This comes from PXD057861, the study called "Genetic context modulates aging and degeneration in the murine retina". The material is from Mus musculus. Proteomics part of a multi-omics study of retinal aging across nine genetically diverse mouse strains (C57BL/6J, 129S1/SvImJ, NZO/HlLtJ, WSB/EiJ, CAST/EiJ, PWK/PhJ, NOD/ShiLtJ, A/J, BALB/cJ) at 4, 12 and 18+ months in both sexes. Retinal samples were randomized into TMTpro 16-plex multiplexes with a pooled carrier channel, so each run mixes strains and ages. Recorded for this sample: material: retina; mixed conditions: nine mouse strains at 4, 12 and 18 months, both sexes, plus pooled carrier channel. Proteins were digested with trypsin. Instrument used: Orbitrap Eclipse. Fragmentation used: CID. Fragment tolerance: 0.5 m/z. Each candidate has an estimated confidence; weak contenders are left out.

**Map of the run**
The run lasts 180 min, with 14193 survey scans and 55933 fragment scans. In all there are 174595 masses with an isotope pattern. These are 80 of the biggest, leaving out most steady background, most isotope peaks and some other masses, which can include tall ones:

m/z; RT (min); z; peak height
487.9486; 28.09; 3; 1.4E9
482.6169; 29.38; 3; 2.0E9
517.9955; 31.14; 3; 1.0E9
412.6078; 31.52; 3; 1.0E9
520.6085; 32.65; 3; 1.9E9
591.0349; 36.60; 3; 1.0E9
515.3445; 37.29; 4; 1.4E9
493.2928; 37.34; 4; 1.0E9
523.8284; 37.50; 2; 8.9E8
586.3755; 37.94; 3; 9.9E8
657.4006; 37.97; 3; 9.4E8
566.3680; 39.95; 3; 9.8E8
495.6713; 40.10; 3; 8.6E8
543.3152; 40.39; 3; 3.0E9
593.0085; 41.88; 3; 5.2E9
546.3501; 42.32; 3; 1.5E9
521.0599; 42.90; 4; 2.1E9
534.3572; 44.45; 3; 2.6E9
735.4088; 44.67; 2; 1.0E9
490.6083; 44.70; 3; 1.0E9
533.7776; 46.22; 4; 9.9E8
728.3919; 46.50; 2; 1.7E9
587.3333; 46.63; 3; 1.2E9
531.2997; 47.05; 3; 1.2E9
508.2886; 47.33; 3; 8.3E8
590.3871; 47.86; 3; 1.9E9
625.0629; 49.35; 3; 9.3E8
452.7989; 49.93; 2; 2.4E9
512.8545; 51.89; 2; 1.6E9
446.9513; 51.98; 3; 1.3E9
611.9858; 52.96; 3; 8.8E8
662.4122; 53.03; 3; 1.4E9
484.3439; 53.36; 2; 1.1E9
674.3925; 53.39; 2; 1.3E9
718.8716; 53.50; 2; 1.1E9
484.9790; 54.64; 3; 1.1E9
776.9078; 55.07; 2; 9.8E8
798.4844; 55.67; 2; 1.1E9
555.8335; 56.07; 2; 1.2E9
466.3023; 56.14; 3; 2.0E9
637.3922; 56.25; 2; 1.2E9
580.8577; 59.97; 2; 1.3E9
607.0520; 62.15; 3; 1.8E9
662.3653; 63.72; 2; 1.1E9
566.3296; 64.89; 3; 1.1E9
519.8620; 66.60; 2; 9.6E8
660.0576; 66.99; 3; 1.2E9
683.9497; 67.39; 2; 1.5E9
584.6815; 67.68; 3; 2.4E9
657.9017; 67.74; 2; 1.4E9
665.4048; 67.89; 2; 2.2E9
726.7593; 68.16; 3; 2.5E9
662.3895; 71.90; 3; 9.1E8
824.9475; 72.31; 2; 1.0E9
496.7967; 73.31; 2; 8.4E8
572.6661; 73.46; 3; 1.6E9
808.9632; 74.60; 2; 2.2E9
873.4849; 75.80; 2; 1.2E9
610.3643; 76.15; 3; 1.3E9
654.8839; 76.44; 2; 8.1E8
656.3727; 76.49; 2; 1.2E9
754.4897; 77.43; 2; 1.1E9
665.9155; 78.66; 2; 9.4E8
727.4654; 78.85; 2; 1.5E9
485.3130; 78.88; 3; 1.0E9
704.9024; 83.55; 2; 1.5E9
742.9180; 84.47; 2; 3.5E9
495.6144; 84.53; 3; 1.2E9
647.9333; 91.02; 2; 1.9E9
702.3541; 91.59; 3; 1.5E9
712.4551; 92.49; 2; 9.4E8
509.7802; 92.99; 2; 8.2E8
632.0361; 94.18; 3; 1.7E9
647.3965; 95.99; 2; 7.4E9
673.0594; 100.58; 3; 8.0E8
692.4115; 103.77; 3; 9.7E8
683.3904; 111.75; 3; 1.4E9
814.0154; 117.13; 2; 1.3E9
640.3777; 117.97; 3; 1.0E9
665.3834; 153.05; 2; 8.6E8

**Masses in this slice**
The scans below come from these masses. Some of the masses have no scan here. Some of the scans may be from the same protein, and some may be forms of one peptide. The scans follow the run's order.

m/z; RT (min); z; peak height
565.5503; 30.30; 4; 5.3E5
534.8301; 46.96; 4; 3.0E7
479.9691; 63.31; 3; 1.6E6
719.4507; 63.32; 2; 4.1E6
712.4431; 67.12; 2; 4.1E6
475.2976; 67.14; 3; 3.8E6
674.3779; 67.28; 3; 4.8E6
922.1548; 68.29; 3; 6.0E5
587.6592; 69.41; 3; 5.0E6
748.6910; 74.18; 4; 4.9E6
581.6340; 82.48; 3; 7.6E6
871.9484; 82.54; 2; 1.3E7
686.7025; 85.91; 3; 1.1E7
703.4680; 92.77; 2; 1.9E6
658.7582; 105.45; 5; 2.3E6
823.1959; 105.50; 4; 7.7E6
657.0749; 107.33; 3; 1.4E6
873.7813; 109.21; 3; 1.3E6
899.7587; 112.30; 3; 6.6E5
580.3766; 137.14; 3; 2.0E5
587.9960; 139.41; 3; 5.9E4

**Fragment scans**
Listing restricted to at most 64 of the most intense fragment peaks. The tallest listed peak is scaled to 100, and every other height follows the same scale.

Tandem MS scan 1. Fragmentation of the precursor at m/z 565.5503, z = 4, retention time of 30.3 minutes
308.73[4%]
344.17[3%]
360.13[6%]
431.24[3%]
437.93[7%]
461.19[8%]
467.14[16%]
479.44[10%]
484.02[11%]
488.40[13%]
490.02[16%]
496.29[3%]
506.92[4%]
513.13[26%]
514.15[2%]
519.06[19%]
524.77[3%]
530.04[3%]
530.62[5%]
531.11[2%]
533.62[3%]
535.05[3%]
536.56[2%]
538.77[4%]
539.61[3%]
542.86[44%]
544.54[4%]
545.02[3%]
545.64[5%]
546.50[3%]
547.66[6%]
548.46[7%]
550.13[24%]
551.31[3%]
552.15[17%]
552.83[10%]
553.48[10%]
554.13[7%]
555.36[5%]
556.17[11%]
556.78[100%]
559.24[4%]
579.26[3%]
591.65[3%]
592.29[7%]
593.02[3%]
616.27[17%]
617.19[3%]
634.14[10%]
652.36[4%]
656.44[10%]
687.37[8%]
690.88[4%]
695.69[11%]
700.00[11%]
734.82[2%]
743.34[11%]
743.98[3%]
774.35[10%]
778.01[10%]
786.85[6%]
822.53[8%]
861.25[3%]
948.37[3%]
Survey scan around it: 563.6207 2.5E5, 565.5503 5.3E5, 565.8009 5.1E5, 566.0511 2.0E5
Annotated peaks:
y3	360.13
b6^2+	479.44
y4	488.40
y10^2+	538.77
y5	616.27
y5 iso1	617.19
b9^2+	656.44
y6	687.37
b10^2+	700.00
b11^2+	743.34
y7	774.35
b12-18^2+	778.01
b13^2+	822.53
y9	948.37
Top candidate: (tmtpro)-ARPSQLPEQSSSAQQNAR 99%
Source protein: a variant or close relative of Kinesin-like protein KIF2A (Kif2a, P28740)

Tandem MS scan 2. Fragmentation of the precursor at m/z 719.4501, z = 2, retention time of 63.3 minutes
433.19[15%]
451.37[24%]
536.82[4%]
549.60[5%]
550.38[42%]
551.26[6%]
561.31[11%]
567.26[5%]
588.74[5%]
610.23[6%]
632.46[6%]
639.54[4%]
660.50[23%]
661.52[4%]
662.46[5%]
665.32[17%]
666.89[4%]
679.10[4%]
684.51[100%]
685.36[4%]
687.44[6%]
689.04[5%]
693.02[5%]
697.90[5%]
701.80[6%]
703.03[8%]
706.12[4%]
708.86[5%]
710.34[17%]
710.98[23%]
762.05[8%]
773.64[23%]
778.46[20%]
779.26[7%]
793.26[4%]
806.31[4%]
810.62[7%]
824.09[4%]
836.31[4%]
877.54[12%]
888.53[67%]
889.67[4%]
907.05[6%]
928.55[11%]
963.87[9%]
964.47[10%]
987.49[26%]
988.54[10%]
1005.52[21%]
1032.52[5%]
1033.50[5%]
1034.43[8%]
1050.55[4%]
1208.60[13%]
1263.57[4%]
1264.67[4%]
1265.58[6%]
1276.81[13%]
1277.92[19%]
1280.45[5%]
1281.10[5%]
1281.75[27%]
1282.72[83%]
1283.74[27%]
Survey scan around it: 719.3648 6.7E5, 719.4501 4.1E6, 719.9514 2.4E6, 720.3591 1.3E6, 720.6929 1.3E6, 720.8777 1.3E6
Annotated peaks:
b1	433.19
y1	451.37
y2	550.38
y2 iso1	551.26
b2	561.31
a3	632.46
b3	660.50
b3 iso1	661.52
y3	665.32
precursor-18^2+	710.34
b4	773.64
y4	778.46
y5	877.54
b5	888.53
b5 iso1	889.67
b6	987.49
b6 iso1	988.54
y6	1005.52
Top candidate: (tmtpro)-QQVLDVK(tmtpro) 99%
Source protein: SUMO-activating enzyme subunit 2 (Uba2, Q9Z1F9)

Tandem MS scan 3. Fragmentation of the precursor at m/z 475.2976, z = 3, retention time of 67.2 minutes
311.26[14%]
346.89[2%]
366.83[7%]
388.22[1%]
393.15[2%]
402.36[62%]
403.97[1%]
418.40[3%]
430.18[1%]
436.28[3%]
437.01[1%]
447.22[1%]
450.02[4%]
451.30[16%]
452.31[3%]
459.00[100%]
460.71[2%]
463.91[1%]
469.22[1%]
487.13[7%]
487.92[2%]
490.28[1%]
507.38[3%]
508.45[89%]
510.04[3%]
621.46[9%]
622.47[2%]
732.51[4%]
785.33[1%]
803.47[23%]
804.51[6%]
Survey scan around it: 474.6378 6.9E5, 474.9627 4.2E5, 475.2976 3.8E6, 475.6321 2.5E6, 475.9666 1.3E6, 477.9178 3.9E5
Annotated peaks:
y3^2+	311.26
b4^2+	366.83
b5^2+	402.36
b1	418.40
b6-18^2+	450.02
y1	451.30
y1 iso1	452.31
b6^2+	459.00
y2	508.45
y3	621.46
y3 iso1	622.47
b4	732.51
b5	803.47
b5 iso1	804.51
Top candidate: (tmtpro)-IAENALGK(tmtpro) 98%
Source protein: Heterogeneous nuclear ribonucleoprotein H3 (Hnrnph3, D3Z3N4)

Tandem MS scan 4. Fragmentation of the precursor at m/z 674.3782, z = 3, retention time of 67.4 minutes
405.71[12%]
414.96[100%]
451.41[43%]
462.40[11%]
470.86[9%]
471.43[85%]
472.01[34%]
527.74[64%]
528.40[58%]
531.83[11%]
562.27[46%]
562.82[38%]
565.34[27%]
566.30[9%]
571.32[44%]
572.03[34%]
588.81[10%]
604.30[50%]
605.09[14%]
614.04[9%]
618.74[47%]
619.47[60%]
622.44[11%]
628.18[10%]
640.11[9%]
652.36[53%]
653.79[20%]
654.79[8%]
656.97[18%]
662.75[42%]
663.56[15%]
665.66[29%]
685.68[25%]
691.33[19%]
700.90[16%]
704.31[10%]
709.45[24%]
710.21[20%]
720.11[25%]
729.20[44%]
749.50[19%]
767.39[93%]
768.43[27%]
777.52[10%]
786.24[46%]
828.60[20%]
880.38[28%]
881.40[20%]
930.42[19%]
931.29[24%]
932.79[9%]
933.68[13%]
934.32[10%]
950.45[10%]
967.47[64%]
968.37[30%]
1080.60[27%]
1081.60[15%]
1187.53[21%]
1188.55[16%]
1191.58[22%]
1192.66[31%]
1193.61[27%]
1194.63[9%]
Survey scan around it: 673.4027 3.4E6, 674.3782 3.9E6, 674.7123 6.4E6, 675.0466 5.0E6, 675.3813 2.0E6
Annotated peaks:
b5^2+	414.96
y1	451.41
b6-18^2+	462.40
b6^2+	471.43
b7^2+	527.74
b8-18^2+	562.27
y2	565.34
y2 iso1	566.30
b8^2+	571.32
b3	604.30
y3	652.36
b10^2+	685.68
b4	691.33
y10^2+	709.45
b11^2+	729.20
y4	767.39
y4 iso1	768.43
b12^2+	786.24
y5	880.38
y5 iso1	881.40
y6-17	950.45
y6	967.47
y6 iso1	968.37
y7	1080.60
y7 iso1	1081.60
Top candidate: (tmtpro)-SPDSHLLSLDSNK(tmtpro) 99%
Source protein: Interphotoreceptor matrix proteoglycan 1 (Impg1, Q8R1W8)

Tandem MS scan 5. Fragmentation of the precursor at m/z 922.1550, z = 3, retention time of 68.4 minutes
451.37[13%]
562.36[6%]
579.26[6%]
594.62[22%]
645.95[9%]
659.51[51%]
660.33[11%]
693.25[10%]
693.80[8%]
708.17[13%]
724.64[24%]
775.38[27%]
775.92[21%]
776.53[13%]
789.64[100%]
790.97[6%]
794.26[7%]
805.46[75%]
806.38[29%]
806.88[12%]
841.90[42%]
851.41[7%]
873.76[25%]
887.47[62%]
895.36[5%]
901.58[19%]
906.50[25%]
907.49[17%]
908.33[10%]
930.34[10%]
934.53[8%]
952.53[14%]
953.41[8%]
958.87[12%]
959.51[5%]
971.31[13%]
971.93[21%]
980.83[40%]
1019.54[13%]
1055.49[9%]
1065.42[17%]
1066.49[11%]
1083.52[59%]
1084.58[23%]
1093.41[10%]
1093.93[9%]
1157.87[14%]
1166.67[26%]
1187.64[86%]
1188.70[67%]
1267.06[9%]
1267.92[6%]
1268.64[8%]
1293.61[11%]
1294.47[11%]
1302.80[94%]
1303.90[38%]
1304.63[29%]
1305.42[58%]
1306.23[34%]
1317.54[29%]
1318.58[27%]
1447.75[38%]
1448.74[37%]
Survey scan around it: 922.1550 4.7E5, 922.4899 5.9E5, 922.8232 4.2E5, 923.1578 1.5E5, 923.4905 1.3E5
Annotated peaks:
y1	451.37
y2-17	562.36
y2	579.26
b10^2+	659.51
b4	693.25
y10^2+	724.64
b12^2+	789.64
b5	794.26
y4	805.46
y4 iso1	806.38
y12^2+	841.90
b6	851.41
b14^2+	873.76
y5	906.50
y5 iso1	907.49
b15^2+	930.34
b7-18	934.53
b7	952.53
b7 iso1	953.41
b16^2+	980.83
y6	1019.54
a8	1055.49
b8-18	1065.42
b8-18 iso1	1066.49
b8	1083.52
b8 iso1	1084.58
b18^2+	1093.41
y8	1187.64
y8 iso1	1188.70
b10	1317.54
b10 iso1	1318.58
y10	1447.75
y10 iso1	1448.74
Top candidate: (tmtpro)-ESTATGTMPHPYPALTPEQK(tmtpro) 99%
Source protein: Fructose-bisphosphate aldolase (Aldoa, A6ZI44)

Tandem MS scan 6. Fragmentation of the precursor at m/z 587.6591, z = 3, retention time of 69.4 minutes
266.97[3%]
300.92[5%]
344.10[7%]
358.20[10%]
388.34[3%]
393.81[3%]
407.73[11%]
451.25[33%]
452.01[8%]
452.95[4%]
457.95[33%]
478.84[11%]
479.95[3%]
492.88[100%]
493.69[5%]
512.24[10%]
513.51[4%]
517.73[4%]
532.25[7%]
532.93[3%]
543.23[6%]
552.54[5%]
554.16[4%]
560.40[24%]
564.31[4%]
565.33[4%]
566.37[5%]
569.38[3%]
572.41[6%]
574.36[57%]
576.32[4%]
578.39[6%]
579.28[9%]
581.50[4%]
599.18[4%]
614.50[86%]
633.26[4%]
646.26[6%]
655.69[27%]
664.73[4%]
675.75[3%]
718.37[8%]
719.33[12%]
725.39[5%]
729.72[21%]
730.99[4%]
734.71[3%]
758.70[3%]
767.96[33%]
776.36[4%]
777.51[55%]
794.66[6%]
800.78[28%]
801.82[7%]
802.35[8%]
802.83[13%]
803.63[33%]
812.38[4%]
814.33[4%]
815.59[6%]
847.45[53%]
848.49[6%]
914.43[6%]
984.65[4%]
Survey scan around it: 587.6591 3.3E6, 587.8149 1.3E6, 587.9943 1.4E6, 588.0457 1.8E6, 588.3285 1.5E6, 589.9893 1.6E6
Annotated peaks:
y1	451.25
y4^2+	457.95
b5^2+	492.88
b2	532.25
b6^2+	574.36
y2	614.50
b7^2+	655.69
b3	718.37
y3	777.51
b4	847.45
b4 iso1	848.49
y4	914.43
Top candidate: (tmtpro)-NLWEHYYK(tmtpro) 99%
Source protein: Isoform 2 of ADP-ribosylation factor-like protein 6 (Arl6, O88848-2) (or a close relative)

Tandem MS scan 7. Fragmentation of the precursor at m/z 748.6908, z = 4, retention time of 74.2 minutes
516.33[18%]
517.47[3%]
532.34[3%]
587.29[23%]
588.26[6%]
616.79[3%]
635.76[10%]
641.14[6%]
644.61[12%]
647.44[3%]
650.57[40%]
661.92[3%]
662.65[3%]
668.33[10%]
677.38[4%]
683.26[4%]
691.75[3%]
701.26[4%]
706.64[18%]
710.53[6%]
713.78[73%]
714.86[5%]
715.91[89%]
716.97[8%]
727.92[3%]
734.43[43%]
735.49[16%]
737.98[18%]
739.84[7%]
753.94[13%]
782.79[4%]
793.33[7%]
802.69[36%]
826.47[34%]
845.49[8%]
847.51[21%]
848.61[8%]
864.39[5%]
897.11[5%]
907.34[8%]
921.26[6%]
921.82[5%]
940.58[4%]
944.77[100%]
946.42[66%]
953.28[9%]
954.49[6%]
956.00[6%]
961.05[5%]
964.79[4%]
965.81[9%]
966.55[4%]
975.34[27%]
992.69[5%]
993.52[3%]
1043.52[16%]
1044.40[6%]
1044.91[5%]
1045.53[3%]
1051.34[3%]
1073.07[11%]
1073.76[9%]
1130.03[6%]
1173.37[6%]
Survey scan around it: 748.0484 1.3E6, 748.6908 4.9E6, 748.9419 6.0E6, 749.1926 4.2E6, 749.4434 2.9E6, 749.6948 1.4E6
Annotated peaks:
y5	516.33
y5 iso1	517.47
y6	587.29
y6 iso1	588.26
b4	647.44
b13^3+	650.57
b15^3+	715.91
y7	734.43
y7 iso1	735.49
b17^3+	802.69
b18^3+	826.47
y8	847.51
y8 iso1	848.61
y9	946.42
b13^2+	975.34
y10	1043.52
y10 iso1	1044.40
b15^2+	1073.07
y19^2+	1173.37
Top candidate: (tmtpro)-GATIPYRPK(tmtpro)PASTPVIFAGGQVR 99%
Source protein: a variant or close relative of Poly(rC)-binding protein 3 (Pcbp3, P57722)

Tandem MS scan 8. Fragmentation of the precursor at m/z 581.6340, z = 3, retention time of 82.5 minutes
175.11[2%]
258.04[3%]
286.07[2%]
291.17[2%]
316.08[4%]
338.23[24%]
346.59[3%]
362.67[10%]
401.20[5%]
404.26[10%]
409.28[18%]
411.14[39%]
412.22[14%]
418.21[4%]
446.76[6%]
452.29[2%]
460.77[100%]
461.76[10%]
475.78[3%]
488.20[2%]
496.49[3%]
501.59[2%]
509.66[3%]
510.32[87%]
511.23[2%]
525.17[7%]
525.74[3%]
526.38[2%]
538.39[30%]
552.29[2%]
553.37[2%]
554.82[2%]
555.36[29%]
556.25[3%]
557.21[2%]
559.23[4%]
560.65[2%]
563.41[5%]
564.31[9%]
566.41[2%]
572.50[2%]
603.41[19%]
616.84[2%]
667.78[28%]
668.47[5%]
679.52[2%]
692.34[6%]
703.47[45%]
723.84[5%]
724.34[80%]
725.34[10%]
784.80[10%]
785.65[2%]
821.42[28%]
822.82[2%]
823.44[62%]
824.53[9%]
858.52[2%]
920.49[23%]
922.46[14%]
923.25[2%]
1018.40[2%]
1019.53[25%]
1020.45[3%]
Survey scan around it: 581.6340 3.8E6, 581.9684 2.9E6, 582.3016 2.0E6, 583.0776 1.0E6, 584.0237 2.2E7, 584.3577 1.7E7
Annotated peaks:
y1	175.11
y2	338.23
y5^2+	362.67
b1	404.26
y3	409.28
b4^2+	411.14
b5^2+	460.77
b6^2+	510.32
y4	538.39
b2	564.31
b7^2+	603.41
b8^2+	667.78
b3	692.34
b9^2+	703.47
y5	724.34
y5 iso1	725.34
b10^2+	784.80
b4	821.42
y6	823.44
y6 iso1	824.53
b5	920.49
y7	922.46
b6	1019.53
b6 iso1	1020.45
Top candidate: (tmtpro)-VC(cam)QEVVWEAYR 99%
Source protein: Interphotoreceptor matrix proteoglycan 1 (Impg1, Q8R1W8)

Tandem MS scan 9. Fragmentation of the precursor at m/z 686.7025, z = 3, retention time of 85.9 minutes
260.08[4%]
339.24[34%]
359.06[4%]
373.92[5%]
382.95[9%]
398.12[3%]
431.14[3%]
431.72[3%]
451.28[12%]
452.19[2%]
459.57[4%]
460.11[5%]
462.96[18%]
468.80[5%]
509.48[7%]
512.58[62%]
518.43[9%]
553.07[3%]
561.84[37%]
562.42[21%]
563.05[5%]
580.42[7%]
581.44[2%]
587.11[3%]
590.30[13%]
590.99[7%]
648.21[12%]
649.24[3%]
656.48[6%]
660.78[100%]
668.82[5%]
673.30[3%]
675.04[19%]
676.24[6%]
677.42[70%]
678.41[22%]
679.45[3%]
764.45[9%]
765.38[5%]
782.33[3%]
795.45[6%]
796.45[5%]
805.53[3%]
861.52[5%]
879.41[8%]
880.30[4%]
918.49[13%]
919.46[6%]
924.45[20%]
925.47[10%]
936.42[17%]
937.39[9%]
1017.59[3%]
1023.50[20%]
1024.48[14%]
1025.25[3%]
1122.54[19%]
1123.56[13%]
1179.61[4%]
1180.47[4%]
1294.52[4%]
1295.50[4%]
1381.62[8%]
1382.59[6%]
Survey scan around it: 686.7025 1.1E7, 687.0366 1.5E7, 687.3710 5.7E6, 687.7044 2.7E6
Annotated peaks:
y3^2+	339.24
y4^2+	382.95
y1	451.28
y1 iso1	452.19
b5^2+	462.96
y6^2+	468.80
b6^2+	512.58
y7^2+	518.43
b7^2+	561.84
y2	580.42
b8^2+	590.30
b3 or b9^2+	648.21
y3	677.42
y3 iso1	678.41
y4	764.45
y4 iso1	765.38
y5-18	861.52
y5	879.41
y5 iso1	880.30
y6-18	918.49
b5	924.45
b5 iso1	925.47
y6	936.42
y6 iso1	937.39
b6	1023.50
b6 iso1	1024.48
b7	1122.54
b7 iso1	1123.56
b8	1179.61
b9	1294.52
b9 iso1	1295.50
b10	1381.62
b10 iso1	1382.59
Top candidate: (tmtpro)-DVEFEVVGDSPEK(tmtpro) 99%
Source protein: SUMO-activating enzyme subunit 2 (Uba2, Q9Z1F9)

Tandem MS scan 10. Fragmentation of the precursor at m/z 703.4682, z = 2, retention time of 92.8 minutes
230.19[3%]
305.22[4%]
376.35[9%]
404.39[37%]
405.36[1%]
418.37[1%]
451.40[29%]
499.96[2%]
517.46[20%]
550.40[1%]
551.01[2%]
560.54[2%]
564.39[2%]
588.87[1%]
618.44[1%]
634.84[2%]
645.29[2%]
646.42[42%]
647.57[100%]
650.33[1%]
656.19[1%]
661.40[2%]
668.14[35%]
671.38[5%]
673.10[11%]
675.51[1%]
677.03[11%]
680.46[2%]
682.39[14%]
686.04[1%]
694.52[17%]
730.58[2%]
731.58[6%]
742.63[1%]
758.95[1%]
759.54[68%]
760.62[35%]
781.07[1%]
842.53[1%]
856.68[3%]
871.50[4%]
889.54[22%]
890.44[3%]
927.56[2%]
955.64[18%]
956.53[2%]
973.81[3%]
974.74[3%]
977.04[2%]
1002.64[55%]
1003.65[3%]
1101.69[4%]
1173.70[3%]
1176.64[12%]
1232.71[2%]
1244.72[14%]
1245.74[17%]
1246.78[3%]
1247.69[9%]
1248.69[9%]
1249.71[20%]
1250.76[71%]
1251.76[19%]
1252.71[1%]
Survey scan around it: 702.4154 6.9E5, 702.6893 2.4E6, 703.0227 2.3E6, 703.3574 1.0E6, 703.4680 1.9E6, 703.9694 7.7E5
Annotated peaks:
a1	376.35
b1	404.39
b1 iso1	405.36
y1	451.40
b2	517.46
y2	550.40
a3	618.44
b3	646.42
y3	647.57
precursor-18^2+	694.52
a4	731.58
b4	759.54
y4	760.62
b5	856.68
y5-18	871.50
y5	889.54
y5 iso1	890.44
b6	955.64
b6 iso1	956.53
y6	1002.64
y6 iso1	1003.65
Top candidate: (tmtpro)-VIELPVK(tmtpro) 95% / (tmtpro)-VLELPVK(tmtpro) 5%
Source protein: 26S proteasome regulatory subunit 8 (Psmc5, P62196) (or a close relative)

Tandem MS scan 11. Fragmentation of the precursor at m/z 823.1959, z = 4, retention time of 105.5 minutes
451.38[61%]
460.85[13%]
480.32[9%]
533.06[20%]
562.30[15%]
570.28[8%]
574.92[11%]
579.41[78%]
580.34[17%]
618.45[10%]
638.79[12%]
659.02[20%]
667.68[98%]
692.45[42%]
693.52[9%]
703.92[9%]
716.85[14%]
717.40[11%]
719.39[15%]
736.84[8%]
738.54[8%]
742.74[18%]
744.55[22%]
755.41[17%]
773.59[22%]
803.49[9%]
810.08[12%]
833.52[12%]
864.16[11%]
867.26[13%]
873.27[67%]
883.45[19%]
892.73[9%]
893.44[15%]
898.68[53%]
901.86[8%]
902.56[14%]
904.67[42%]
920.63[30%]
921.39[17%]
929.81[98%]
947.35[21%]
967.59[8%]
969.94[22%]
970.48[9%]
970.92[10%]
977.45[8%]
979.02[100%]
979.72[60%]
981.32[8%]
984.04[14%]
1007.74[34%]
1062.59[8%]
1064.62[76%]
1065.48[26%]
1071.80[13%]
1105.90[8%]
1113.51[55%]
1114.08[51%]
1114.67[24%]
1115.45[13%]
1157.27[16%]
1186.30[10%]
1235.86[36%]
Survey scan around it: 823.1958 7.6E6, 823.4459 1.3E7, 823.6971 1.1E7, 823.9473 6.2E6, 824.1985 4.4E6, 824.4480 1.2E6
Annotated peaks:
y1	451.38
y7^2+	574.92
y2	579.41
y2 iso1	580.34
b3	618.45
y9^2+	667.68
y3	692.45
y3 iso1	693.52
b4	719.39
y11^2+	773.59
b5	833.52
b13-18^2+	864.16
b13^2+	873.27
y13^2+	901.86
b6 or b14-18^2+	920.63
b14^2+	929.81
b7	977.45
b15^2+	979.02
b16^2+	1007.74
b17-18^2+	1062.59
b8	1064.62
b8 iso1	1065.48
b17^2+	1071.80
y16^2+	1113.51
y17^2+	1157.27
b20^2+	1235.86
Top candidate: (tmtpro)-AELTNSGSPYYQELVGQSQLQLQK(tmtpro) 99%
Source protein: Interphotoreceptor matrix proteoglycan 1 (Impg1, Q8R1W8)

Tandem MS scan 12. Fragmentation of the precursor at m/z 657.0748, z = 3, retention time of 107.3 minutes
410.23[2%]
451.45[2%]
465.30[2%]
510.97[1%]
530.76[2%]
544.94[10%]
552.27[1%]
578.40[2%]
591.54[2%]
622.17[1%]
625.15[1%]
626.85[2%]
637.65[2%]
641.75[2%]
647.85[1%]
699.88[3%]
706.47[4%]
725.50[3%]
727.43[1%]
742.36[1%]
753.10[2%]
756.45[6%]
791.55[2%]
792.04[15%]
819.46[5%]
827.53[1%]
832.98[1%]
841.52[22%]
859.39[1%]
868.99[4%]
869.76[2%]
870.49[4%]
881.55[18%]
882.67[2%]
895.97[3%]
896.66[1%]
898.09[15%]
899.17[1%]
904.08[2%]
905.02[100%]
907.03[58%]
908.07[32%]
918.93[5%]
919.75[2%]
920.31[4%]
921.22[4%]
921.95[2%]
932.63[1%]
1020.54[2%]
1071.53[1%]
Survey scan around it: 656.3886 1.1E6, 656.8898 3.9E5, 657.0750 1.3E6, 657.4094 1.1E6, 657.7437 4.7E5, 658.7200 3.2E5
Annotated peaks:
b1	465.30
b6^2+	544.94
b2	578.40
b10^2+	699.88
b3	706.47
y14^2+	753.10
b11^2+	756.45
b12^2+	792.04
b4	819.46
b13^2+	841.52
y9	881.55
y9 iso1	882.67
b14^2+	898.09
Top candidate: (tmtpro)-C(cam)LQLLRPGGVLAVLR 99%
Source protein: Catechol O-methyltransferase domain-containing protein 1 (Comtd1, Q8BIG7)

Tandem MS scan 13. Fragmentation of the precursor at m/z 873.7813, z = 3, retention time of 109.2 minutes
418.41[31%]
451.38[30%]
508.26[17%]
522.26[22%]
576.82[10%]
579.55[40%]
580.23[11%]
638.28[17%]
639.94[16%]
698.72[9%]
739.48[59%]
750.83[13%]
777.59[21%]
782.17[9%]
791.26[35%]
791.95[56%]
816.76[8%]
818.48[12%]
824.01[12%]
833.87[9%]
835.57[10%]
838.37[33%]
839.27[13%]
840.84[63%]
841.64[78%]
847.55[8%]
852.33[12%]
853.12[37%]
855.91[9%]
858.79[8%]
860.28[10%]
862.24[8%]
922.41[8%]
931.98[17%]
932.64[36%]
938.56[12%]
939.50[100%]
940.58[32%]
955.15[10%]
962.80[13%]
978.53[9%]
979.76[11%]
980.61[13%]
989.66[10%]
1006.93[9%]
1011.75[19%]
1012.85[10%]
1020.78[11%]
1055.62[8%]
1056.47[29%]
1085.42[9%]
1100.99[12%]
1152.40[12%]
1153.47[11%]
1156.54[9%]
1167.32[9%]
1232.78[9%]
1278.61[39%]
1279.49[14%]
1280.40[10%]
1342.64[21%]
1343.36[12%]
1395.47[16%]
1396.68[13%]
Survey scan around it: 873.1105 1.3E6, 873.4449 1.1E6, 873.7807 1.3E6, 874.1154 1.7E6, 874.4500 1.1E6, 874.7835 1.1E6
Annotated peaks:
b1	418.41
y1	451.38
y2	579.55
b9^2+	698.72
y3	739.48
b10^2+	791.26
y4-17	835.57
b11^2+	840.84
y5	939.50
y5 iso1	940.58
b6	989.66
b15^2+	1085.42
Top candidate: (tmtpro)-IPDTEEYQDWVSLC(cam)QK(tmtpro) 99%
Source protein: Interphotoreceptor matrix proteoglycan 1 (Impg1, Q8R1W8)

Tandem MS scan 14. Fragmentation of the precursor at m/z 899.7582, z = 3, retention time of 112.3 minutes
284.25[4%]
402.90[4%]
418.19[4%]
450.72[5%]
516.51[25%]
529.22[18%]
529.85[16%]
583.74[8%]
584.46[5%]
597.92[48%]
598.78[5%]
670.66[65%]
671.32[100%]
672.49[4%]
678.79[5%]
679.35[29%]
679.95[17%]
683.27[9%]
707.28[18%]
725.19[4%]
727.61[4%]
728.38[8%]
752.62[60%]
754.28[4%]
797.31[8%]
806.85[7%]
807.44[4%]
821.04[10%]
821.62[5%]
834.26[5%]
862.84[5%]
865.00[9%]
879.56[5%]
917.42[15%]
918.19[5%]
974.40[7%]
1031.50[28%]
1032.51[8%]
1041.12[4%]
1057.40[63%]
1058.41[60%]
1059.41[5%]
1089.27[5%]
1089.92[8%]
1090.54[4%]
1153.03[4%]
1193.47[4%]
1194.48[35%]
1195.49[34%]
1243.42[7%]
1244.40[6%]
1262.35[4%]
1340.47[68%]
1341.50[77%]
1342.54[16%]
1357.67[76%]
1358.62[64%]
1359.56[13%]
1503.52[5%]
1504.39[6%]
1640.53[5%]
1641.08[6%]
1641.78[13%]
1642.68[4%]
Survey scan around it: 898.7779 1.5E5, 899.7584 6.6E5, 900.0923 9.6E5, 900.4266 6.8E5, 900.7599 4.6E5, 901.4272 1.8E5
Annotated peaks:
b1	418.19
b7^2+	516.51
y8^2+	529.22
b8^2+	597.92
y10^2+	670.66
a3 or b9^2+	679.35
y5	683.27
b3	707.28
y11^2+	752.62
y6	797.31
b11^2+	821.04
y12^2+	834.26
y13^2+	862.84
b5	917.42
b6	974.40
b7	1031.50
b7 iso1	1032.51
y8	1057.40
b8	1194.48
y9	1243.42
y9 iso1	1244.40
y10	1340.47
b9	1357.67
b9 iso1	1358.62
y11	1503.52
y11 iso1	1504.39
Top candidate: (tmtpro)-IC(cam)EPLGGYYPWPYNYQGC(cam)R 99%
Source protein: Leukocyte cell-derived chemotaxin 1 (Cnmd, Q9Z1F6)

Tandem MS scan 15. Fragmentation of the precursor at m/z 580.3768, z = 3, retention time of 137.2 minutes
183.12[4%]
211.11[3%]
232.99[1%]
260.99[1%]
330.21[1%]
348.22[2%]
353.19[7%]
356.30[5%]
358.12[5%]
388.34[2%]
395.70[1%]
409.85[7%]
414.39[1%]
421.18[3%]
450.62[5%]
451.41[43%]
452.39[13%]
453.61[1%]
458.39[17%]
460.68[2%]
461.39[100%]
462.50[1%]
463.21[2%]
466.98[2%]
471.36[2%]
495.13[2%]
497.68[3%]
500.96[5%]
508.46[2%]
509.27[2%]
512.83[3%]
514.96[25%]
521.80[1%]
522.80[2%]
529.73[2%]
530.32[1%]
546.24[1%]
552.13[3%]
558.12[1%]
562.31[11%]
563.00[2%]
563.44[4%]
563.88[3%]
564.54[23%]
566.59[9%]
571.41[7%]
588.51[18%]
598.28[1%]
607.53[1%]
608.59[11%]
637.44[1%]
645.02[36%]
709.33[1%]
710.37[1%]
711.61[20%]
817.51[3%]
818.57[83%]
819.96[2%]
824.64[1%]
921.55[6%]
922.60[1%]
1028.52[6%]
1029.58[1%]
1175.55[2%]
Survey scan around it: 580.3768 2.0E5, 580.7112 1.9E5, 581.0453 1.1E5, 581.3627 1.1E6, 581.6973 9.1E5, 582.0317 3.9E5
Annotated peaks:
y3^2+	356.30
b5^2+	409.85
y1	451.41
b6^2+	458.39
y5^2+	461.39
b7^2+	514.96
y2	564.54
y7^2+	566.59
b8^2+	588.51
b3	608.59
y3	711.61
b5	818.57
y5	921.55
y5 iso1	922.60
Top candidate: (tmtpro)-FGVPIPIFIK(tmtpro) 99%
Source protein: Protein turtle homolog B (Igsf9b, E9PZ19)

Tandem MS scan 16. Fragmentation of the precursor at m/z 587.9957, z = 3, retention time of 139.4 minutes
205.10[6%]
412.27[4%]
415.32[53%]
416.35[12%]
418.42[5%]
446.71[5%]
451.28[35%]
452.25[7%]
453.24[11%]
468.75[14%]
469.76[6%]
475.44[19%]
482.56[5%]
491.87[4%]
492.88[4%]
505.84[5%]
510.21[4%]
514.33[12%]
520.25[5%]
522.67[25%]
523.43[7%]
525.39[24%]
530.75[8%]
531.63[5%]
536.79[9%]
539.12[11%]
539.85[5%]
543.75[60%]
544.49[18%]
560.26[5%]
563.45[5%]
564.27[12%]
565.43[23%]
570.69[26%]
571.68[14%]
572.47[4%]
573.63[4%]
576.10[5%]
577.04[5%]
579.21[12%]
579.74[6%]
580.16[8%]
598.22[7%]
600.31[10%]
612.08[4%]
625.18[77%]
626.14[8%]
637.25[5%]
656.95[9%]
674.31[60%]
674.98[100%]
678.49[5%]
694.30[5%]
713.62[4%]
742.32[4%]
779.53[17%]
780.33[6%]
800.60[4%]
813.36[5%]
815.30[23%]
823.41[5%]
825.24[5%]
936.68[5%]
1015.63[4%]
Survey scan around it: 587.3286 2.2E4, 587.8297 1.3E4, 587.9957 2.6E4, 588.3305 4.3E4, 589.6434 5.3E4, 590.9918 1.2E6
Annotated peaks:
y2	205.10
y4	415.32
y4 iso1	416.35
b6^2+	468.75
y5	514.33
b7^2+	525.39
b9^2+	625.18
b3	637.25
b10^2+	674.31
b4	694.30
b12^2+	779.53
b13^2+	815.30
b5	823.41
b6	936.68
Top candidate: (tmtpro)-QGFGELLQAVPLAD 90%
Source protein: DNA repair nuclease/redox regulator APEX1 (Apex1, P28352)

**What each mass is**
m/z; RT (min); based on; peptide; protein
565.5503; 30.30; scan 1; (tmtpro)-ARPSQLPEQSSSAQQNAR; a variant or close relative of Kif2a
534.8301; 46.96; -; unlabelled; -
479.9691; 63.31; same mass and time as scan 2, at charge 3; (tmtpro)-QQVLDVK(tmtpro); Uba2
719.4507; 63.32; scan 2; (tmtpro)-QQVLDVK(tmtpro); Uba2
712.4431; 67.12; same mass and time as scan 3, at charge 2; (tmtpro)-IAENALGK(tmtpro); Hnrnph3
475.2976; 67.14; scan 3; (tmtpro)-IAENALGK(tmtpro); Hnrnph3
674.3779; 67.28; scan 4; (tmtpro)-SPDSHLLSLDSNK(tmtpro); Impg1
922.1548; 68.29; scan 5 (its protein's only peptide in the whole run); (tmtpro)-ESTATGTMPHPYPALTPEQK(tmtpro); Aldoa (rests on one peptide)
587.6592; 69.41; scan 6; (tmtpro)-NLWEHYYK(tmtpro); Arl6 (or a close relative)
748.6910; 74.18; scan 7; (tmtpro)-GATIPYRPK(tmtpro)PASTPVIFAGGQVR; a variant or close relative of Pcbp3
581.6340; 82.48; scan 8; (tmtpro)-VC(cam)QEVVWEAYR; Impg1
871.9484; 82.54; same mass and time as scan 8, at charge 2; (tmtpro)-VC(cam)QEVVWEAYR; Impg1
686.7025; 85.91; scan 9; (tmtpro)-DVEFEVVGDSPEK(tmtpro); Uba2
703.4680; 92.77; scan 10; (tmtpro)-VIELPVK(tmtpro); Psmc5 (or a close relative)
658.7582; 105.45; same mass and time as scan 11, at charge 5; (tmtpro)-AELTNSGSPYYQELVGQSQLQLQK(tmtpro); Impg1
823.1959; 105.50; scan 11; (tmtpro)-AELTNSGSPYYQELVGQSQLQLQK(tmtpro); Impg1
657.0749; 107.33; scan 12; (tmtpro)-C(cam)LQLLRPGGVLAVLR; Comtd1
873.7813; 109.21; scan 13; (tmtpro)-IPDTEEYQDWVSLC(cam)QK(tmtpro); Impg1
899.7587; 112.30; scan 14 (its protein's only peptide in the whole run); (tmtpro)-IC(cam)EPLGGYYPWPYNYQGC(cam)R; Cnmd (rests on one peptide)
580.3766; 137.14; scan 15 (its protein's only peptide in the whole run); (tmtpro)-FGVPIPIFIK(tmtpro); Igsf9b (rests on one peptide)
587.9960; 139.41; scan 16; (tmtpro)-QGFGELLQAVPLAD; Apex1

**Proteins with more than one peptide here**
- Scans 2 and 9: 2 peptides of SUMO-activating enzyme subunit 2 (Uba2, Q9Z1F9). These scans cover residues 308-314 and 539-551 of its 638 residues.
- Scans 4, 8, 11 and 13: 4 peptides of Interphotoreceptor matrix proteoglycan 1 (Impg1, Q8R1W8). These scans cover residues 100-110, 116-131, 252-275 and 320-332 of its 798 residues.